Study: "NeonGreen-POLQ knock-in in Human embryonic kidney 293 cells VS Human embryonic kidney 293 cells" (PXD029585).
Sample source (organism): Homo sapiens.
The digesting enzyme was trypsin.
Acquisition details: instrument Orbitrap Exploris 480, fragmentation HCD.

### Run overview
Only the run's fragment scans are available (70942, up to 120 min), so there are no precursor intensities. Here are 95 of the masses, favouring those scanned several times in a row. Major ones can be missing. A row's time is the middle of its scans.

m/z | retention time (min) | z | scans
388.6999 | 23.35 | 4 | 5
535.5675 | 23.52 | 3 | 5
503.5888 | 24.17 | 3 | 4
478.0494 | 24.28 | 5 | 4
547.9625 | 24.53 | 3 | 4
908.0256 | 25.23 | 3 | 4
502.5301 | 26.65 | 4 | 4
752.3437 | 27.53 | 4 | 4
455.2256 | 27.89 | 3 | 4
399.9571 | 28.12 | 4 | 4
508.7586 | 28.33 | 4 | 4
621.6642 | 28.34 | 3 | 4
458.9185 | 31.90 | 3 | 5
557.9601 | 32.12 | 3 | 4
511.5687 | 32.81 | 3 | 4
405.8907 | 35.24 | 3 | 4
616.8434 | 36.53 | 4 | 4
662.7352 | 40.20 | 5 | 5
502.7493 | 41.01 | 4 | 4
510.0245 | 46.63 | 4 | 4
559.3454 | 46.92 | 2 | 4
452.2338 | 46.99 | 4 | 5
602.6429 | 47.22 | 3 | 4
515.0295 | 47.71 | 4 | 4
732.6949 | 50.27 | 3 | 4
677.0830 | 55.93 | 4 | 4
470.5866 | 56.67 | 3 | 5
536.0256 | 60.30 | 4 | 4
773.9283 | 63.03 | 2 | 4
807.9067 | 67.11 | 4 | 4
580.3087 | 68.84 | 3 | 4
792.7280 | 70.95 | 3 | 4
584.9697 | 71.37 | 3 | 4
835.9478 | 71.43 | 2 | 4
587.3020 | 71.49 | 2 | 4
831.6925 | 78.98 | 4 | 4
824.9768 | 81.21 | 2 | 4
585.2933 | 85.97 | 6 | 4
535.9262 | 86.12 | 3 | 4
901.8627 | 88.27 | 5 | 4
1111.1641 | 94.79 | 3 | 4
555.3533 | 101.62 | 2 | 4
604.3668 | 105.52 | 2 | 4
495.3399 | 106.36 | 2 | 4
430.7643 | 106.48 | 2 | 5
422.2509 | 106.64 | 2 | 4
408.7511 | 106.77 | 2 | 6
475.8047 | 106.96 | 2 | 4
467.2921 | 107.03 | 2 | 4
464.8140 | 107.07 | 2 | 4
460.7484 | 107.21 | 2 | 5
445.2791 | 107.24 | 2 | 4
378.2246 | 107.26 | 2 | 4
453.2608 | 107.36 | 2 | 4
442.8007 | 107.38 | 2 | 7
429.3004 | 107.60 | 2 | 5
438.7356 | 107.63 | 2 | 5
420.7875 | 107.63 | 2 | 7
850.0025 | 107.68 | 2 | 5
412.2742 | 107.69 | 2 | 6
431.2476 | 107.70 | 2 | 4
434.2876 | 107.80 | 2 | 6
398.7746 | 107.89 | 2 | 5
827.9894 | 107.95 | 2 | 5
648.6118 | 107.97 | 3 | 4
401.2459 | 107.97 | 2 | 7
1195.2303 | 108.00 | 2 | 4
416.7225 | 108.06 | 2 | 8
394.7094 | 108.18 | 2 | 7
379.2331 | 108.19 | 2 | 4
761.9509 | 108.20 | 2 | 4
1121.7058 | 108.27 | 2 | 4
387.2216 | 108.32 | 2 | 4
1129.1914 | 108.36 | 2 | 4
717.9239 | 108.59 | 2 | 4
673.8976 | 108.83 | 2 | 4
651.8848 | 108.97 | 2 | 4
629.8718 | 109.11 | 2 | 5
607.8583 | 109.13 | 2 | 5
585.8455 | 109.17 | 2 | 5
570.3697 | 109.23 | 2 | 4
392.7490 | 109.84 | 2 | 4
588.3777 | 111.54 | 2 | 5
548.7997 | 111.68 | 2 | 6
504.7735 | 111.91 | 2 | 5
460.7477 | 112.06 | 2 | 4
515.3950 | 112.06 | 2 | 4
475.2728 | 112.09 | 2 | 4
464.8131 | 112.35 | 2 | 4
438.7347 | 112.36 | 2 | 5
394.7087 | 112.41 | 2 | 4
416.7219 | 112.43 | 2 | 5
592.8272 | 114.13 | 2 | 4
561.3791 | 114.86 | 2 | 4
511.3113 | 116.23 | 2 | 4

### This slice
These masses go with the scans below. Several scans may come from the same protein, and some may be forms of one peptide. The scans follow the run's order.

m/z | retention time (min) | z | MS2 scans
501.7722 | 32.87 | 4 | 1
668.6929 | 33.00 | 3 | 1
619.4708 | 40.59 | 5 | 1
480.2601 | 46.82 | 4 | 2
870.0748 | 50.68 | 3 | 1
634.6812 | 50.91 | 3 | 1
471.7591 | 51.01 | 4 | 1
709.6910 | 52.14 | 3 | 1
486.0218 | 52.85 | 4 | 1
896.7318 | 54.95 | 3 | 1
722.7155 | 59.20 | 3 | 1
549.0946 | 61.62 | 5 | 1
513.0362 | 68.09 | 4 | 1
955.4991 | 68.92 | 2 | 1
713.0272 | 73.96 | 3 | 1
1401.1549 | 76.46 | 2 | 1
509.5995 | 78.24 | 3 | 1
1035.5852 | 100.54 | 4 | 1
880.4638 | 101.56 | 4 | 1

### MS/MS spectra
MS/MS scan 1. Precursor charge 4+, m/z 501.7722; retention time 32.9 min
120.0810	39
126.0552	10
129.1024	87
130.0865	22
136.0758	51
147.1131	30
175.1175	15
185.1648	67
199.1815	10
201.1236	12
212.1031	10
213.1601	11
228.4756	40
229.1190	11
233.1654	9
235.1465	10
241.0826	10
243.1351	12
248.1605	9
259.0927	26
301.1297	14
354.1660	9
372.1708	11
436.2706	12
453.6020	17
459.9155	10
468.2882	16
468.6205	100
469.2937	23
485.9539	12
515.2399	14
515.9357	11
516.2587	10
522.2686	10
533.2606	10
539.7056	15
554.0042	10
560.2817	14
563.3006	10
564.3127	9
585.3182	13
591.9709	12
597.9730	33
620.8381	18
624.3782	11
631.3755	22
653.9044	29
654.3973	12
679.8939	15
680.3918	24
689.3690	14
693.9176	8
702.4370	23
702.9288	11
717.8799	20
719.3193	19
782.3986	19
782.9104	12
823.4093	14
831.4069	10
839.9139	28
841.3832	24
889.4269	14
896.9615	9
Peak identities: {"147.1131": "y1", "248.1605": "y2", "689.3690": "y6", "585.3182": "y10++", "620.8381": "y11++", "459.9155": "y12+++", "717.8799": "y13++", "782.3986": "y14++", "839.9139": "y15++", "560.2817": "y15+++", "597.9730": "y16+++", "213.1601": "b2", "129.1024": "y1-H2O", "130.0865": "y1-NH3", "831.4069": "y15-NH3++", "185.1648": "a2"}
Top candidate: VILDEGHAIRNPNAQQTK
Posterior probability: 99%

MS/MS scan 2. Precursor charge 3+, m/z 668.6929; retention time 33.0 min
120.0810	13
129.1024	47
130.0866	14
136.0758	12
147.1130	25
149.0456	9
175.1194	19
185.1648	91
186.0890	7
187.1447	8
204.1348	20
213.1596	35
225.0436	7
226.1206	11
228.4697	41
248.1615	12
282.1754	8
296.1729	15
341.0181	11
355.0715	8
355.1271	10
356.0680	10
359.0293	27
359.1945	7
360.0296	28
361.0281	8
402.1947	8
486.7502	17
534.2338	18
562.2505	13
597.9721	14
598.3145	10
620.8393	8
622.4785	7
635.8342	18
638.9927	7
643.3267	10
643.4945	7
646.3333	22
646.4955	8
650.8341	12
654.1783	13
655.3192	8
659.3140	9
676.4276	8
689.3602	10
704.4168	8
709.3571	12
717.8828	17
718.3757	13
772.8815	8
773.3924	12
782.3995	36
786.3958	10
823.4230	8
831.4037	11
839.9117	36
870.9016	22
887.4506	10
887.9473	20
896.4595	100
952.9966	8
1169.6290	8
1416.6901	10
The same neutral mass as scan 1, in a different charge state and at about the same time. The peaks in common include scan 1's y1, y2, y6, y11++, y13++, y14++, y15++ and y16+++.
Peak identities: {"147.1130": "y1", "248.1615": "y2", "689.3602": "y6", "786.3958": "y7", "1169.6290": "y10", "620.8393": "y11++", "717.8828": "y13++", "782.3995": "y14++", "839.9117": "y15++", "896.4595": "y16++", "597.9721": "y16+++", "952.9966": "y17++", "213.1596": "b2", "129.1024": "y1-H2O", "130.0866": "y1-NH3", "359.1945": "y3-NH3", "709.3571": "y13-NH3++", "773.3924": "y14-H2O++", "831.4037": "y15-NH3++", "887.4506": "y16-H2O++", "887.9473": "y16-NH3++", "185.1648": "a2", "186.0890": "int. NA"}
Top candidate: VILDEGHAIRNPNAQQTK
Posterior probability: 99%

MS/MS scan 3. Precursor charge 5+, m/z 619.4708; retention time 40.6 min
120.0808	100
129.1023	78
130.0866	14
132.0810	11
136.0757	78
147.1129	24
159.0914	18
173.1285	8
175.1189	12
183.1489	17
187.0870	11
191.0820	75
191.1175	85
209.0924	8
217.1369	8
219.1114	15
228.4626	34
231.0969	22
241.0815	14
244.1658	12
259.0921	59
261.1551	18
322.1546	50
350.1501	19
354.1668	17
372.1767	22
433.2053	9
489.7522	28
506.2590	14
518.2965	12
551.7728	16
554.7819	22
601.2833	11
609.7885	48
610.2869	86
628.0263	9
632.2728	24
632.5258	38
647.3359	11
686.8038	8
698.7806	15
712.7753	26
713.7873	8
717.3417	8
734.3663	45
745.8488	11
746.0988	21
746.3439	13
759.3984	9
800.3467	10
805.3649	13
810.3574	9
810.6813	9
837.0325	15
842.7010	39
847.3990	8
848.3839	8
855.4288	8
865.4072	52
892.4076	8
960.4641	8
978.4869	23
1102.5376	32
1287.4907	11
Peak identities: none
Top candidate: unknown

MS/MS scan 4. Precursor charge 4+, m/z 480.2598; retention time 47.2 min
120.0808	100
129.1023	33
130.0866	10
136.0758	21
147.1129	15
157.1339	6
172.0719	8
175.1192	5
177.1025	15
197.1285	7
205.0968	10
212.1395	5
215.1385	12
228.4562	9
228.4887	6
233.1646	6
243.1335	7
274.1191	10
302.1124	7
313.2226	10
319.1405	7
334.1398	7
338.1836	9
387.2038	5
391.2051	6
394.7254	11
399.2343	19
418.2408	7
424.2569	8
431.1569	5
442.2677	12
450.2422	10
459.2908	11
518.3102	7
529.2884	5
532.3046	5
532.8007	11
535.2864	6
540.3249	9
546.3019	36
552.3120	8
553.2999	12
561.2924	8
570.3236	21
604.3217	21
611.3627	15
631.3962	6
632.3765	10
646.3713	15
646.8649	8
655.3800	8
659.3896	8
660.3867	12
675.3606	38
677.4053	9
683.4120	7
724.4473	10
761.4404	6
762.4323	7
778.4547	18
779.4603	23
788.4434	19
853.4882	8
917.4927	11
Peak identities: {"147.1129": "y1", "391.2051": "y3", "604.3217": "y5", "675.3606": "y6", "338.1836": "y6++", "788.4434": "y7", "394.7254": "y7++", "917.4927": "y8", "561.2924": "y10++", "450.2422": "y12+++", "313.2226": "b3", "442.2677": "b4", "570.3236": "b5", "683.4120": "b6", "399.2343": "b7++", "129.1023": "y1-H2O", "130.0866": "y1-NH3", "529.2884": "y4-H2O", "540.3249": "y5-CH4SO", "611.3627": "y6-CH4SO", "724.4473": "y7-CH4SO", "853.4882": "y8-CH4SO", "424.2569": "b4-H2O", "552.3120": "b5-H2O", "553.2999": "b5-NH3", "172.0719": "int. NG", "177.1025": "int. GF-CO", "205.0968": "int. GF", "215.1385": "int. LE-CO", "243.1335": "int. LE", "319.1405": "int. NGF", "334.1398": "int. GFE", "120.0808": "F immonium"}
Top candidate: KALEQLNGFELAGRPM(+15.99)K
Posterior probability: 99%
Probable second peptide in the scan: REIFITFRVQK, charge 3, m/z 479.62; its peaks: b4 546.3019, b5 659.3896, y5 677.4053, y6 778.4547

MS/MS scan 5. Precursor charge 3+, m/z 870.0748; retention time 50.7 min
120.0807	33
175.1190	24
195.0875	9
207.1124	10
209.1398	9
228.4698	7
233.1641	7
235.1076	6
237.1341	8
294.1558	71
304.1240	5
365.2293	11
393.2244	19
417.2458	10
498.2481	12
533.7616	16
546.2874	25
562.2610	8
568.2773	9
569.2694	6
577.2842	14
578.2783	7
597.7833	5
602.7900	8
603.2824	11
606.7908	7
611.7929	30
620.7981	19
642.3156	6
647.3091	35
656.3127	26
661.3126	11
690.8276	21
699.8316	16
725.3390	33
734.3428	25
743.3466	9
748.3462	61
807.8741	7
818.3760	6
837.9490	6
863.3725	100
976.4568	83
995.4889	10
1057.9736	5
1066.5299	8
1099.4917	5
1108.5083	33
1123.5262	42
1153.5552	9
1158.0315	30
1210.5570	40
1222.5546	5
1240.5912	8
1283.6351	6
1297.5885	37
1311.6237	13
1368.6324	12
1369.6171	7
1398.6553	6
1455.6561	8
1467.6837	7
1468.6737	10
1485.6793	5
Peak identities: {"175.1190": "y1", "417.2458": "y3", "546.2874": "y4", "661.3126": "y5", "748.3462": "y6", "863.3725": "y7", "976.4568": "y8", "1123.5262": "y9", "562.2610": "y9++", "1210.5570": "y10", "1297.5885": "y11", "1368.6324": "y12", "1455.6561": "y13", "1057.9736": "y19++", "1108.5083": "y20++", "1158.0315": "y21++", "294.1558": "b3", "393.2244": "b4", "995.4889": "b9", "498.2481": "b9++", "1066.5299": "b10", "533.7616": "b10++", "1153.5552": "b11", "577.2842": "b11++", "1240.5912": "b12", "620.7981": "b12++", "1311.6237": "b13", "656.3127": "b13++", "1398.6553": "b14", "699.8316": "b14++", "1485.6793": "b15", "743.3466": "b15++", "1099.4917": "y20-H2O++", "568.2773": "b11-H2O++", "611.7929": "b12-H2O++", "647.3091": "b13-H2O++", "690.8276": "b14-H2O++", "1467.6837": "b15-H2O", "1468.6737": "b15-NH3", "734.3428": "b15-H2O++", "807.8741": "b16-H2O++", "365.2293": "a4", "1283.6351": "a13", "195.0875": "int. GH", "207.1124": "int. SF-CO", "209.1398": "int. HV-CO", "235.1076": "int. SF", "237.1341": "int. HV", "120.0807": "F immonium"}
Top candidate: VGHVTERTDASSASSFLDSDELER
Posterior probability: 99%

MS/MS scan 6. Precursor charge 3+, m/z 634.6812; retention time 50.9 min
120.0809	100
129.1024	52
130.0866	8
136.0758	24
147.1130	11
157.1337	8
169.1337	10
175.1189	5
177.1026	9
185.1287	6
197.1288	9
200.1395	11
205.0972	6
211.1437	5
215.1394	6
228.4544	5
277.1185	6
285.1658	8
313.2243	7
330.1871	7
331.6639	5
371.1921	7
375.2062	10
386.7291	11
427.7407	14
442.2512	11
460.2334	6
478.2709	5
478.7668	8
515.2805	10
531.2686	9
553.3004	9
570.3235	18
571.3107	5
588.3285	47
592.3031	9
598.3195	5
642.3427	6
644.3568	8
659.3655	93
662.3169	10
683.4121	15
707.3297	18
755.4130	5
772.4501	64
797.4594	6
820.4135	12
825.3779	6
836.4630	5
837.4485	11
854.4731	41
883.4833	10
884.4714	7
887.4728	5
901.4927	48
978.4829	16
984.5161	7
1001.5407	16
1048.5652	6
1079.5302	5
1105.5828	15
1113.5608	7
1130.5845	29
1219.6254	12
Relative to scan 4, this peptide measures about 15.99 Da lighter. Recurring here: that scan's b3, b5, b6 and y1. Shifted by that mass, divided by the ion's charge: scan 4's y5 to 588.3285, y6 to 659.3655, y6++ to 330.1871, y7 to 772.4501, y7++ to 386.7291.
Peak identities: {"147.1130": "y1", "375.2062": "y3", "588.3285": "y5", "659.3655": "y6", "330.1871": "y6++", "772.4501": "y7", "386.7291": "y7++", "901.4927": "y8", "1048.5652": "y9", "1105.5828": "y10", "553.3004": "y10++", "1219.6254": "y11", "887.4728": "y16++", "200.1395": "b2", "313.2243": "b3", "570.3235": "b5", "683.4121": "b6", "797.4594": "b7", "854.4731": "b8", "427.7407": "b8++", "1001.5407": "b9", "1130.5845": "b10", "129.1024": "y1-H2O", "130.0866": "y1-NH3", "642.3427": "y6-NH3", "883.4833": "y8-H2O", "884.4714": "y8-NH3", "836.4630": "b8-H2O", "837.4485": "b8-NH3", "984.5161": "b9-NH3", "1113.5608": "b10-NH3", "157.1337": "int. AL-CO", "177.1026": "int. GF-CO", "185.1287": "int. AL", "205.0972": "int. GF", "277.1185": "int. FE", "285.1658": "int. AGR", "371.1921": "int. LEQ", "120.0809": "F immonium"}
Top candidate: KALEQLNGFELAGRPMK
Posterior probability: 99%
Probable second peptide in the scan: KGTDIM(+15.99)YTGTLDCWRK, charge 3, m/z 635.31; its peaks: b5 515.2805, y4 592.3031, b6 662.3169, y5 707.3297, y6 820.4135, b7 825.3779, y8 978.4829, y9 1079.5302

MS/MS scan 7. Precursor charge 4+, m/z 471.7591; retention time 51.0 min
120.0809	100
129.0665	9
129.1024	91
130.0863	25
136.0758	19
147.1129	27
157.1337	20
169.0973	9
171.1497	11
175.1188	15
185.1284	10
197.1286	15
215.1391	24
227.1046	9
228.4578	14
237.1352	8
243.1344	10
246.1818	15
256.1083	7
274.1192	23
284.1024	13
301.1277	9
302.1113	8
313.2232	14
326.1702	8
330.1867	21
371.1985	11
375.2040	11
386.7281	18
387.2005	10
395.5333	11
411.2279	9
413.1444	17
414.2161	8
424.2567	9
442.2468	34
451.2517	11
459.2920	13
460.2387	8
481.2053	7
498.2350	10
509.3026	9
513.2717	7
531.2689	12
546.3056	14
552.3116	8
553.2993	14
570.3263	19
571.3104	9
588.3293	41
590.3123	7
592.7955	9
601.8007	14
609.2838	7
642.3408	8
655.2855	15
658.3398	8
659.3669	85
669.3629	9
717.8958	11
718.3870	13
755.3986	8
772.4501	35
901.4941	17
Relative to scan 6, this peptide measures about 18.01 Da lighter. The peaks in common include scan 6's y3, y5, y6, y6++, y7, y7++, y8 and y10++. Shifted by that mass: scan 6's b5 to 552.3116.
Peak identities: {"147.1129": "y1", "375.2040": "y3", "588.3293": "y5", "659.3669": "y6", "330.1867": "y6++", "772.4501": "y7", "386.7281": "y7++", "901.4941": "y8", "451.2517": "y8++", "553.2993": "y10++", "313.2232": "b3", "424.2567": "b4", "552.3116": "b5", "129.1024": "y1-H2O", "130.0863": "y1-NH3", "642.3408": "y6-NH3", "442.2468": "y8-H2O++", "601.8007": "y11-NH3++", "658.3398": "y12-NH3++", "129.0665": "int. AG", "157.1337": "int. AL-CO", "185.1284": "int. AL", "215.1391": "int. EL-CO", "243.1344": "int. EL", "120.0809": "F immonium"}
Top candidate: KALE(-18.01)QLNGFELAGRPMK
Posterior probability: 80%

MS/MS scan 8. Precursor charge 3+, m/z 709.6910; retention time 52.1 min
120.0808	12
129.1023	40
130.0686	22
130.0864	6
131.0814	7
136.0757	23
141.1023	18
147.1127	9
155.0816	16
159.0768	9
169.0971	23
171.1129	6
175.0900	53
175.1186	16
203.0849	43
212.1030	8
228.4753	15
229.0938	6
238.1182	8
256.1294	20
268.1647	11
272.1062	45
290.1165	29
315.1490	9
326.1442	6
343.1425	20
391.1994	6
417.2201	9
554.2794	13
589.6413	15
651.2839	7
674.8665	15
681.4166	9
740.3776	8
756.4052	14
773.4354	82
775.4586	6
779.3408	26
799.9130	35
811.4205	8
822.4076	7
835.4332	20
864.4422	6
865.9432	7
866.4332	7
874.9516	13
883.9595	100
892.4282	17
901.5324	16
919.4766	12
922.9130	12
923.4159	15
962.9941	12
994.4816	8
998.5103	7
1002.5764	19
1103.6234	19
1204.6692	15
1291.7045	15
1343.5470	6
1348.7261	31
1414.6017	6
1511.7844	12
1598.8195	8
Peak identities: {"175.1186": "y1", "773.4354": "y7", "901.5324": "y8", "1002.5764": "y9", "1103.6234": "y10", "1204.6692": "y11", "1291.7045": "y12", "1348.7261": "y13", "674.8665": "y13++", "1511.7844": "y14", "756.4052": "y14++", "1598.8195": "y15", "799.9130": "y15++", "835.4332": "y16++", "883.9595": "y17++", "919.4766": "y18++", "962.9941": "y19++", "998.5103": "y20++", "203.0849": "b2", "290.1165": "b3", "779.3408": "b8", "874.9516": "y17-H2O++", "272.1062": "b3-H2O", "343.1425": "b4-H2O", "175.0900": "a2", "131.0814": "int. AS-CO", "141.1023": "int. AP-CO", "159.0768": "int. AS", "169.0971": "int. AP", "171.1129": "int. GL", "238.1182": "int. SAP-H2O", "256.1294": "int. SAP", "136.0757": "Y immonium"}
Top candidate: MASAPASYGSTTTKPMGLLSR
Posterior probability: 99%

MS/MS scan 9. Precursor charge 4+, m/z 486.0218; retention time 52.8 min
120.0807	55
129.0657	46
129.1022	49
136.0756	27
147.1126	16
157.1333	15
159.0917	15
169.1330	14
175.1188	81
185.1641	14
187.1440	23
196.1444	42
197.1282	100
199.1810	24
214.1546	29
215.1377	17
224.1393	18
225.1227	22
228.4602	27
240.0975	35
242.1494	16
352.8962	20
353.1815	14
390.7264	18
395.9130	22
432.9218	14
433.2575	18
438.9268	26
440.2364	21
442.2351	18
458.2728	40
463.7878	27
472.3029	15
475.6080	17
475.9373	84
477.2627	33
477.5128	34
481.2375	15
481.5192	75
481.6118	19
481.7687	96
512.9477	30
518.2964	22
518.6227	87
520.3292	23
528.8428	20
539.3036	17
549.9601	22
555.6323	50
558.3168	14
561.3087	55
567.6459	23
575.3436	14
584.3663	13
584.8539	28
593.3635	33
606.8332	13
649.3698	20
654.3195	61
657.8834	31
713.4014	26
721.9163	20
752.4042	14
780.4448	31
Peak identities: {"175.1188": "y1", "575.3436": "y4", "472.3029": "y7++", "528.8428": "y8++", "352.8962": "y8+++", "593.3635": "y9++", "395.9130": "y9+++", "657.8834": "y10++", "438.9268": "y10+++", "721.9163": "y11++", "481.6118": "y11+++", "242.1494": "b2", "558.3168": "y4-NH3", "463.7878": "y7-NH3++", "520.3292": "y8-NH3++", "584.3663": "y9-H2O++", "584.8539": "y9-NH3++", "649.3698": "y10-NH3++", "713.4014": "y11-NH3++", "224.1393": "b2-H2O", "225.1227": "b2-NH3", "353.1815": "b3-H2O", "481.2375": "b4-H2O", "214.1546": "a2", "481.5192": "precursor-H2O++++", "481.7687": "precursor-NH3++++", "169.1330": "int. VP-CO", "197.1282": "int. VP", "120.0807": "F immonium"}
Top candidate: QLEQQEEILRVPFRR
Posterior probability: 99%
Probable second peptide in the scan: RPLDDGVGNQLGALVHQR, charge 4, m/z 487.01; its peaks: y3 440.2364, y4 539.3036, b6 654.3195, y7 780.4448

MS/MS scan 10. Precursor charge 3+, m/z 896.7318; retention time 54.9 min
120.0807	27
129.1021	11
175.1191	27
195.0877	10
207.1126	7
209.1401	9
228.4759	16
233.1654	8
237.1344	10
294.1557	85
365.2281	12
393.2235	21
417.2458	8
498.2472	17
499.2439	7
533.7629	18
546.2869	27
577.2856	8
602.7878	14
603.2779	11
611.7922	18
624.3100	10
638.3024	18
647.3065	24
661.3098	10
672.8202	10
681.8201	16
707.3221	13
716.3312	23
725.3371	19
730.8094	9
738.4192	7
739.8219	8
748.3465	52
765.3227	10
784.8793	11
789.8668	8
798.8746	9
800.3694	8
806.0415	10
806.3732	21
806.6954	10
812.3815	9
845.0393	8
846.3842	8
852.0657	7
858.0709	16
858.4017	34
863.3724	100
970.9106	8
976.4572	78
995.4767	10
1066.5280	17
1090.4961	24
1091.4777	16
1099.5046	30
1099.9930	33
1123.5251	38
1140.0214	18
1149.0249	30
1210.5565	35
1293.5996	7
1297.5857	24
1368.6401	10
Relative to scan 5, the neutral mass is about 79.97 Da heavier. The peaks in common include scan 5's y5, y6, y7, y8, y9, y10, y11 and y12. Shifted by that mass, divided by the ion's charge: scan 5's b14++ to 739.8219.
Peak identities: {"175.1191": "y1", "417.2458": "y3", "546.2869": "y4", "661.3098": "y5", "748.3465": "y6", "863.3724": "y7", "976.4572": "y8", "1123.5251": "y9", "1210.5565": "y10", "1297.5857": "y11", "1368.6401": "y12", "294.1557": "b3", "393.2235": "b4", "995.4767": "b9", "498.2472": "b9++", "1066.5280": "b10", "533.7629": "b10++", "577.2856": "b11++", "739.8219": "b14++", "970.9106": "b18++", "1099.5046": "y20-H3PO4++", "1149.0249": "y21-H3PO4++", "611.7922": "b12-H3PO4++", "647.3065": "b13-H3PO4++", "730.8094": "b14-H2O++", "129.1021": "a2", "365.2281": "a4", "195.0877": "int. GH", "209.1401": "int. HV-CO", "237.1344": "int. HV", "120.0807": "F immonium"}
Top candidate: VGHVTERTDASS(+79.97)ASSFLDSDELER
Posterior probability: 85%
Alternatives: VGHVTERTDAS(+79.97)SASSFLDSDELER (prob. 15%)
Too few site-determining ions to place the modification firmly.

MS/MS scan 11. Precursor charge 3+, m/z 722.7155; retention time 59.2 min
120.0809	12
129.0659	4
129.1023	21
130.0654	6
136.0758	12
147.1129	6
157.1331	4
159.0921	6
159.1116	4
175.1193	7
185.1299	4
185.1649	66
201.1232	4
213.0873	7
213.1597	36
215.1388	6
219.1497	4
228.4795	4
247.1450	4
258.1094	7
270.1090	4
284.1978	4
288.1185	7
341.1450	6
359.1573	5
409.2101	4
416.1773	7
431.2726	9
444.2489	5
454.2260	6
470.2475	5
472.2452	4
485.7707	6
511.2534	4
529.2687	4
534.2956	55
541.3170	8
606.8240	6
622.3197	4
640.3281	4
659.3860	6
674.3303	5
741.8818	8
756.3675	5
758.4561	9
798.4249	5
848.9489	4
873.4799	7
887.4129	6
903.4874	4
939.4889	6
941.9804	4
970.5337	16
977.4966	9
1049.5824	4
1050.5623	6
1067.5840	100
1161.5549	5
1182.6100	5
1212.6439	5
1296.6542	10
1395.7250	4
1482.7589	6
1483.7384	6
Peak identities: {"147.1129": "y1", "431.2726": "y3", "659.3860": "y5", "758.4561": "y6", "873.4799": "y7", "970.5337": "y8", "485.7707": "y8++", "1067.5840": "y9", "534.2956": "y9++", "1182.6100": "y10", "1296.6542": "y11", "1395.7250": "y12", "1482.7589": "y13", "741.8818": "y13++", "798.4249": "y14++", "848.9489": "y15++", "941.9804": "y17++", "977.4966": "y18++", "213.1597": "b2", "284.1978": "b3", "129.1023": "y1-H2O", "529.2687": "y4-NH3", "1049.5824": "y9-H2O", "1050.5623": "y9-NH3", "185.1649": "a2", "129.0659": "int. AG", "157.1331": "int. LA-CO", "185.1299": "int. LA", "201.1232": "int. LS", "213.0873": "int. DP", "215.1388": "int. TL", "258.1094": "int. AGE", "270.1090": "int. GET-H2O", "288.1185": "int. GET", "359.1573": "int. AGET", "409.2101": "int. PPDV", "416.1773": "int. SVND"}
Top candidate: VLAGETLSVNDPPDVLDRQK
Posterior probability: 99%

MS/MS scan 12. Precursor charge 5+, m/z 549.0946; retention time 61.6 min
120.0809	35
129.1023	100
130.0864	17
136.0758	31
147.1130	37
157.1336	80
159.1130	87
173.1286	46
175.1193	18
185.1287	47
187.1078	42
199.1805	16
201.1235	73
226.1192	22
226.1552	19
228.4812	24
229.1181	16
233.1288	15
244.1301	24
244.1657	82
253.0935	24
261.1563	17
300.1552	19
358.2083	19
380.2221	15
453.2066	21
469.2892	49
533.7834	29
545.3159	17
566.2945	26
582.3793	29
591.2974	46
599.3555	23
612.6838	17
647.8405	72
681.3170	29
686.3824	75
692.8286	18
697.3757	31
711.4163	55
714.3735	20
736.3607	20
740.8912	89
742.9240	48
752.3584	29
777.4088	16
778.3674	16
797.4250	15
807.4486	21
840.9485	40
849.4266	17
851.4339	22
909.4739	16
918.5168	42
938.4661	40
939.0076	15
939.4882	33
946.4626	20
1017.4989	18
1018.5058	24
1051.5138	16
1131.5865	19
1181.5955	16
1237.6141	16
Peak identities: {"147.1130": "y1", "244.1657": "y2", "358.2083": "y3", "599.3555": "y5", "714.3735": "y6", "851.4339": "y7", "938.4661": "y8", "533.7834": "y9++", "1181.5955": "y10", "591.2974": "y10++", "647.8405": "y11++", "697.3757": "y12++", "740.8912": "y13++", "797.4250": "y14++", "840.9485": "y15++", "939.0076": "y17++", "185.1287": "b2", "300.1552": "b3", "129.1023": "y1-H2O", "130.0864": "y1-NH3", "226.1552": "y2-H2O", "157.1336": "a2", "453.2066": "int. SLHD"}
Top candidate: LADISLHDPVSISVLDKSHDQLNPK
Posterior probability: 99%

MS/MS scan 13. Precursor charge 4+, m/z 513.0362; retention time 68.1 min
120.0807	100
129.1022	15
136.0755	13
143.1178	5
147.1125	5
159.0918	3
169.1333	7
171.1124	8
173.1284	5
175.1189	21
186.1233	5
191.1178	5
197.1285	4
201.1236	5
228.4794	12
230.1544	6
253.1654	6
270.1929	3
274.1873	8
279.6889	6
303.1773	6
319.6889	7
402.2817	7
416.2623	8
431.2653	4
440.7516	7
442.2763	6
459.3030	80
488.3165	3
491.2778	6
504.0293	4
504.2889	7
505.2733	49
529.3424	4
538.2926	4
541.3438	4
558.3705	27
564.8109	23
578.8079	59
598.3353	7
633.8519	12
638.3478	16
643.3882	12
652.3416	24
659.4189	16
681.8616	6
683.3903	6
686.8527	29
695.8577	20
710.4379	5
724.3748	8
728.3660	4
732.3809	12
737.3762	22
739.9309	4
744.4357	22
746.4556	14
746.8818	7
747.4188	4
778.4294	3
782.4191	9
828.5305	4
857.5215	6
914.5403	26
Peak identities: {"175.1189": "y1", "274.1873": "y2", "402.2817": "y3", "459.3030": "y4", "230.1544": "y4++", "558.3705": "y5", "279.6889": "y5++", "659.4189": "y6", "746.4556": "y7", "270.1929": "b2", "319.6889": "b5++", "440.7516": "b7++", "505.2733": "b8++", "578.8079": "b9++", "652.3416": "b10++", "695.8577": "b11++", "442.2763": "y4-NH3", "541.3438": "y5-NH3", "253.1654": "b2-NH3", "686.8527": "b11-H2O++", "737.3762": "b12-H2O++", "173.1284": "int. TV-CO", "186.1233": "int. GK", "201.1236": "int. TV", "120.0807": "F immonium"}
Top candidate: IRPRDLEEFFSTVGKVR
Posterior probability: 99%

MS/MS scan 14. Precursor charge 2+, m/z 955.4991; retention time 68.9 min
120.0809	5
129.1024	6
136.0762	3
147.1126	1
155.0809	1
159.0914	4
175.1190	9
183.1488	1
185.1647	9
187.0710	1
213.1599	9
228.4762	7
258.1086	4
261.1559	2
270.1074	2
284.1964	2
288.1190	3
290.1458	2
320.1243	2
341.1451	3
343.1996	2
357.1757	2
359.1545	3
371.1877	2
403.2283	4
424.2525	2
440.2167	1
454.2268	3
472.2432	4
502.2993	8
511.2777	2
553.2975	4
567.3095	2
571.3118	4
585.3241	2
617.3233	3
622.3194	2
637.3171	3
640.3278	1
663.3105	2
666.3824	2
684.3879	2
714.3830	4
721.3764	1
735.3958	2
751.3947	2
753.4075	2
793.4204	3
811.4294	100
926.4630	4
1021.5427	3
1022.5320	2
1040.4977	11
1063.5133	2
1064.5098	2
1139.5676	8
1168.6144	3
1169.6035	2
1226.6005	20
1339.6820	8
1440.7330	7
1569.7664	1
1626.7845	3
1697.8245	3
Against scan 11, this peptide measures about 256.14 Da lighter. Shared peaks include that scan's b2 and b3. Shifted by that mass: scan 11's y8 to 714.3830 (y6 here), y9 to 811.4294 (y7 here), y10 to 926.4630 (y8 here), y11 to 1040.4977 (y9 here), y12 to 1139.5676 (y10 here).
Peak identities: {"175.1190": "y1", "290.1458": "y2", "403.2283": "y3", "502.2993": "y4", "617.3233": "y5", "714.3830": "y6", "811.4294": "y7", "926.4630": "y8", "1040.4977": "y9", "1139.5676": "y10", "1226.6005": "y11", "1339.6820": "y12", "1440.7330": "y13", "1569.7664": "y14", "1626.7845": "y15", "1697.8245": "y16", "213.1599": "b2", "284.1964": "b3", "571.3118": "b6", "684.3879": "b7", "793.4204": "y7-H2O", "553.2975": "b6-H2O", "666.3824": "b7-H2O", "753.4075": "b8-H2O", "185.1647": "a2", "187.0710": "int. GE", "258.1086": "int. AGE", "270.1074": "int. GET-H2O", "288.1190": "int. GET", "359.1545": "int. AGET", "637.3171": "int. PPDVLD"}
Top candidate: VLAGETLSVNDPPDVLDR
Posterior probability: 99%

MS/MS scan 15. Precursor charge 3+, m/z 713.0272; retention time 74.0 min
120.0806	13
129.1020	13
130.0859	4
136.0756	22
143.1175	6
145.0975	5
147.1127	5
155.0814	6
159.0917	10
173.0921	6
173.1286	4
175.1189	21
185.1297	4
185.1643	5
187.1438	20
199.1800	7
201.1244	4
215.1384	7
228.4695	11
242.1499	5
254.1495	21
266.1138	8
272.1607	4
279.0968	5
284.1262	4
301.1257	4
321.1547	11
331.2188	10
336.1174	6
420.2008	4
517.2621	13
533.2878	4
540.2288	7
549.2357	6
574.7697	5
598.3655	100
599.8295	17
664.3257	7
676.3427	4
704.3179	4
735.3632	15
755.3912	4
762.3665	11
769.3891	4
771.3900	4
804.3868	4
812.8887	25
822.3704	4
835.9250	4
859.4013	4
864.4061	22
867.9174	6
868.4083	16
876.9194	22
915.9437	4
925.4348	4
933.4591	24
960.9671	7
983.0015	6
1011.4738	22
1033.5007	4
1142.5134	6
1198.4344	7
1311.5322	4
Peak identities: {"175.1189": "y1", "331.2188": "y2", "771.3900": "y6", "517.2621": "y8++", "574.7697": "y9++", "762.3665": "y12++", "812.8887": "y13++", "876.9194": "y14++", "933.4591": "y15++", "983.0015": "y16++", "173.0921": "b2", "272.1607": "b3", "704.3179": "y11-NH3++", "867.9174": "y14-H2O++", "868.4083": "y14-NH3++", "155.0814": "b2-H2O", "254.1495": "b3-H2O", "145.0975": "a2", "120.0806": "F immonium", "136.0756": "Y immonium"}
Top candidate: ATVLQTVFEDYVHSSERR
Posterior probability: 99%

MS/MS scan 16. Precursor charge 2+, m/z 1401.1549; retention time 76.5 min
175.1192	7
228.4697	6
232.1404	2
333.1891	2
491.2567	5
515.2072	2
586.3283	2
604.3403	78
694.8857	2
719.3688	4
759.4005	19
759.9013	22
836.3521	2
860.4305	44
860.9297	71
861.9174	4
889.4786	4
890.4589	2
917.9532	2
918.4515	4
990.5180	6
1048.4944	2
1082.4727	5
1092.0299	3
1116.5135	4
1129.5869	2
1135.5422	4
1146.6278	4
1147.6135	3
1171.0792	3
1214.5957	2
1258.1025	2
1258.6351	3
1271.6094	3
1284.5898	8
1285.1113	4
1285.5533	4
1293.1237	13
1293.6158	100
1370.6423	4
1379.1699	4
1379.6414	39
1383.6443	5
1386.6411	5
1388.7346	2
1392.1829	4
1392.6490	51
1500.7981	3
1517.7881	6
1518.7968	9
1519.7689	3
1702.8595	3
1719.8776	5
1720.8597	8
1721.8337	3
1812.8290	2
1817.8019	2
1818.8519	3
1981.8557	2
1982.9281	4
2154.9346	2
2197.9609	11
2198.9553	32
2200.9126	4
Peak identities: {"175.1192": "y1", "232.1404": "y2", "333.1891": "y3", "491.2567": "y5", "604.3403": "y6", "719.3688": "y7", "889.4786": "y9", "990.5180": "y10", "1146.6278": "y11", "1388.7346": "y13", "694.8857": "y13++", "1517.7881": "y14", "759.4005": "y14++", "1719.8776": "y16", "860.4305": "y16++", "917.9532": "y17++", "1293.1237": "y25++", "1082.4727": "b11", "2197.9609": "b21", "586.3283": "y6-H2O", "1129.5869": "y11-NH3", "1258.6351": "y12-NH3", "1284.5898": "y25-NH3++", "515.2072": "b6-H2O", "836.3521": "b9-H2O", "1392.6490": "precursor-NH3++", "759.9013": "y14++ M+1", "860.9297": "y16++ M+1", "918.4515": "y17++ M+1", "1518.7968": "y14 M+1"}
Top candidate: TDASSASSFLDSDELERTGIDLGTTGR
Posterior probability: 99%

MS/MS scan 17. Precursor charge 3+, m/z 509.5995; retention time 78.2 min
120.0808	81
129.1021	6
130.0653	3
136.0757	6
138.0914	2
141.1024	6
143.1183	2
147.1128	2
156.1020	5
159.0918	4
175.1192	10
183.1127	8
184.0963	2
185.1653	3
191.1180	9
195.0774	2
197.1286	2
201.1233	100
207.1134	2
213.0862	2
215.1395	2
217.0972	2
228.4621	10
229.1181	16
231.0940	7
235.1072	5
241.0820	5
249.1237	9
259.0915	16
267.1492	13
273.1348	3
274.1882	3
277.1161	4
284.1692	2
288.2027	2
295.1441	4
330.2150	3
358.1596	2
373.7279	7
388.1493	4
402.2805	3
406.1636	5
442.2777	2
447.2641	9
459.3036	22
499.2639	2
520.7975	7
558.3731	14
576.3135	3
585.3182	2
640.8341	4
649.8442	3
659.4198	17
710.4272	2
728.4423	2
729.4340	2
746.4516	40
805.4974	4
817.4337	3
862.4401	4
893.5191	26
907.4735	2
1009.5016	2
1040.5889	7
Relative to scan 13, the neutral mass is about 522.34 Da lighter. Recurring here: that scan's y1, y2, y3, y4, y5, y6 and y7.
Peak identities: {"175.1192": "y1", "274.1882": "y2", "402.2805": "y3", "459.3036": "y4", "558.3731": "y5", "659.4198": "y6", "330.2150": "y6++", "746.4516": "y7", "373.7279": "y7++", "893.5191": "y8", "447.2641": "y8++", "1040.5889": "y9", "520.7975": "y9++", "585.3182": "y10++", "649.8442": "y11++", "229.1181": "b2", "358.1596": "b3", "442.2777": "y4-NH3", "728.4423": "y7-H2O", "576.3135": "y10-H2O++", "640.8341": "y11-H2O++", "201.1233": "a2", "207.1134": "int. FS-CO", "217.0972": "int. FS-H2O", "235.1072": "int. FS", "241.0820": "int. EE-H2O", "249.1237": "int. EF-CO", "259.0915": "int. EE", "267.1492": "int. FF-CO", "277.1161": "int. EF", "295.1441": "int. FF", "388.1493": "int. EEF-H2O", "406.1636": "int. EEF", "120.0808": "F immonium"}
Top candidate: DLEEFFSTVGKVR
Posterior probability: 99%

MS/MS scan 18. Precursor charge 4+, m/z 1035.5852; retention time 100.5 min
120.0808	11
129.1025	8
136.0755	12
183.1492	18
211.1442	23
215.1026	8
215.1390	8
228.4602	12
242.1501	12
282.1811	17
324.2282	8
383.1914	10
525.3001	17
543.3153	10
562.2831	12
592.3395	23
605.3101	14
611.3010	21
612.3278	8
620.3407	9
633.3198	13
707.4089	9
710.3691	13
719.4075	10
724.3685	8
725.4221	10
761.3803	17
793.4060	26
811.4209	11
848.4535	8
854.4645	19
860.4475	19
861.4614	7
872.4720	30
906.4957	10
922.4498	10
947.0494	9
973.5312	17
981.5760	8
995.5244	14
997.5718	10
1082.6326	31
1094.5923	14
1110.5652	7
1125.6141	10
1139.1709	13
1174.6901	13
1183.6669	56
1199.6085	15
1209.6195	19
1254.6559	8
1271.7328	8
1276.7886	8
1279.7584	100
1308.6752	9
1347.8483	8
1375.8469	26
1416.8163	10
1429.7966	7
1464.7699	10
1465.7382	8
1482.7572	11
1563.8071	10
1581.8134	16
Peak identities: {"562.2831": "y5", "633.3198": "y6", "761.3803": "y7", "860.4475": "y8", "973.5312": "y9", "1183.6669": "y11", "592.3395": "y11++", "947.0494": "y18++", "997.5718": "y19++", "1082.6326": "y21++", "1139.1709": "y22++", "1174.6901": "y23++", "1279.7584": "y25++", "620.3407": "b6", "719.4075": "b7", "848.4535": "b8", "995.5244": "b9", "1094.5923": "b10", "1209.6195": "b11", "605.3101": "b11++", "1308.6752": "b12", "1482.7572": "b14", "1581.8134": "b15", "129.1025": "y1-H2O", "1465.7382": "b14-NH3", "1563.8071": "b15-H2O", "183.1492": "int. PL-CO", "211.1442": "int. PL", "215.1026": "int. VD", "215.1390": "int. LT", "282.1811": "int. PLA", "324.2282": "int. PII", "120.0808": "F immonium", "136.0755": "Y immonium"}
Top candidate: SKGIAYVEFVDVSSVPLAIGLTGQRVLGVPIIVQASQAEK
Posterior probability: 99%
Probable second peptide in the scan: QITSISIEPGVEVEVTIADA, charge 2, m/z 1036.05; its peaks: b2 242.1501, b5 543.3153, b8 872.4720, b11 1125.6141, y12 1199.6085, b12 1254.6559

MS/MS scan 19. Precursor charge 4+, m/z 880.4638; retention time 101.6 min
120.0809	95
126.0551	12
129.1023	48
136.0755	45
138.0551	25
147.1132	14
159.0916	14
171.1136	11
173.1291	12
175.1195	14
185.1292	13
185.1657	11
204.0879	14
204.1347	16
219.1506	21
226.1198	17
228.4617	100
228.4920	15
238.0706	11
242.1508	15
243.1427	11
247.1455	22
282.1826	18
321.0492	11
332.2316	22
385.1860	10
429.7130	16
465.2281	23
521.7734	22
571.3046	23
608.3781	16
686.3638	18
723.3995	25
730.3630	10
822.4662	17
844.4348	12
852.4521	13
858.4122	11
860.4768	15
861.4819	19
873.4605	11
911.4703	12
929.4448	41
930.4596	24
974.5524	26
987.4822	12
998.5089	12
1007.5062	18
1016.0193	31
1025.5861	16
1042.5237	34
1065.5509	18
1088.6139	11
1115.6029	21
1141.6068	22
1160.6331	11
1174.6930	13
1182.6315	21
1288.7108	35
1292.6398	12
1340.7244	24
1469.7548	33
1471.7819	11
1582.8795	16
Peak identities: {"147.1132": "y1", "204.1347": "y2", "332.2316": "y3", "608.3781": "y5", "723.3995": "y6", "822.4662": "y7", "1340.7244": "y11", "1469.7548": "y12", "873.4605": "y14++", "1016.0193": "y18++", "1065.5509": "y19++", "243.1427": "b2", "858.4122": "b7", "429.7130": "b7++", "929.4448": "b8", "465.2281": "b8++", "1042.5237": "b9", "521.7734": "b9++", "1141.6068": "b10", "571.3046": "b10++", "129.1023": "y1-H2O", "1160.6331": "y10-NH3", "1007.5062": "y18-NH3++", "226.1198": "b2-NH3", "185.1292": "int. AI", "219.1506": "int. VF-CO", "247.1455": "int. VF", "120.0809": "F immonium", "136.0755": "Y immonium"}
Top candidate: NKNPFQEAIVFVVGGGNYIEYQNLVDYIKGK with an M+2 precursor
Posterior probability: 99%

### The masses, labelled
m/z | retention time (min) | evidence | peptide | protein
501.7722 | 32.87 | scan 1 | VILDEGHAIRNPNAQQTK | HLTF
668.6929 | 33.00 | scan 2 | VILDEGHAIRNPNAQQTK | HLTF
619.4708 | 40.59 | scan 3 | not assigned | -
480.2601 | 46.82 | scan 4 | KALEQLNGFELAGRPM(+15.99)K | RBM39
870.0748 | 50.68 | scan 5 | VGHVTERTDASSASSFLDSDELER | RBM39
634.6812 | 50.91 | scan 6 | KALEQLNGFELAGRPMK | RBM39
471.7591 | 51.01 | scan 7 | KALE(-18.01)QLNGFELAGRPMK (uncertain) | RBM39, if the peptide is right
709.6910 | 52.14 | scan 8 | MASAPASYGSTTTKPMGLLSR | SCFD1
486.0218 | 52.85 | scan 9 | QLEQQEEILRVPFRR | ERLEC1
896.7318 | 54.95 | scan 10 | VGHVTERTDASS(+79.97)ASSFLDSDELER (site uncertain) | RBM39
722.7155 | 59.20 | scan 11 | VLAGETLSVNDPPDVLDRQK | ILF3
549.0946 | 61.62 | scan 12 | LADISLHDPVSISVLDKSHDQLNPK | DDX31
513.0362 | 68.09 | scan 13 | IRPRDLEEFFSTVGKVR | RBM39
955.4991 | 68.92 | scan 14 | VLAGETLSVNDPPDVLDR | ILF3
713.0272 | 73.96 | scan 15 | ATVLQTVFEDYVHSSERR | DDX31
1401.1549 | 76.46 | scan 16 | TDASSASSFLDSDELERTGIDLGTTGR | RBM39
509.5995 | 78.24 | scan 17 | DLEEFFSTVGKVR | RBM39
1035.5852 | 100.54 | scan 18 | SKGIAYVEFVDVSSVPLAIGLTGQRVLGVPIIVQASQAEK | RBM39
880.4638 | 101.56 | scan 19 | NKNPFQEAIVFVVGGGNYIEYQNLVDYIKGK with an M+2 precursor | SCFD1

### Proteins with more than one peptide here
- Scans 4, 5, 6, 10, 13, 16, 17 and 18: 6 peptides of RNA-binding protein 39 (RBM39, Q14498). These scans cover residues 164-180, 193-232 and 306-356 of its 530 residues. Scan 7 may belong here too.
- Scans 8 and 19: 2 peptides of Sec1 family domain-containing protein 1 (SCFD1, Q8WVM8). These scans cover residues 502-522 and 584-614 of its 642 residues.
- Scans 11 and 14: 2 peptides of Interleukin enhancer-binding factor 3 (ILF3, Q12906). These scans cover residues 183-202 of its 894 residues.
- Scans 12 and 15: 2 peptides of ATP-dependent DNA helicase DDX31 (DDX31, Q9H8H2). These scans cover residues 432-456 and 690-707 of its 851 residues.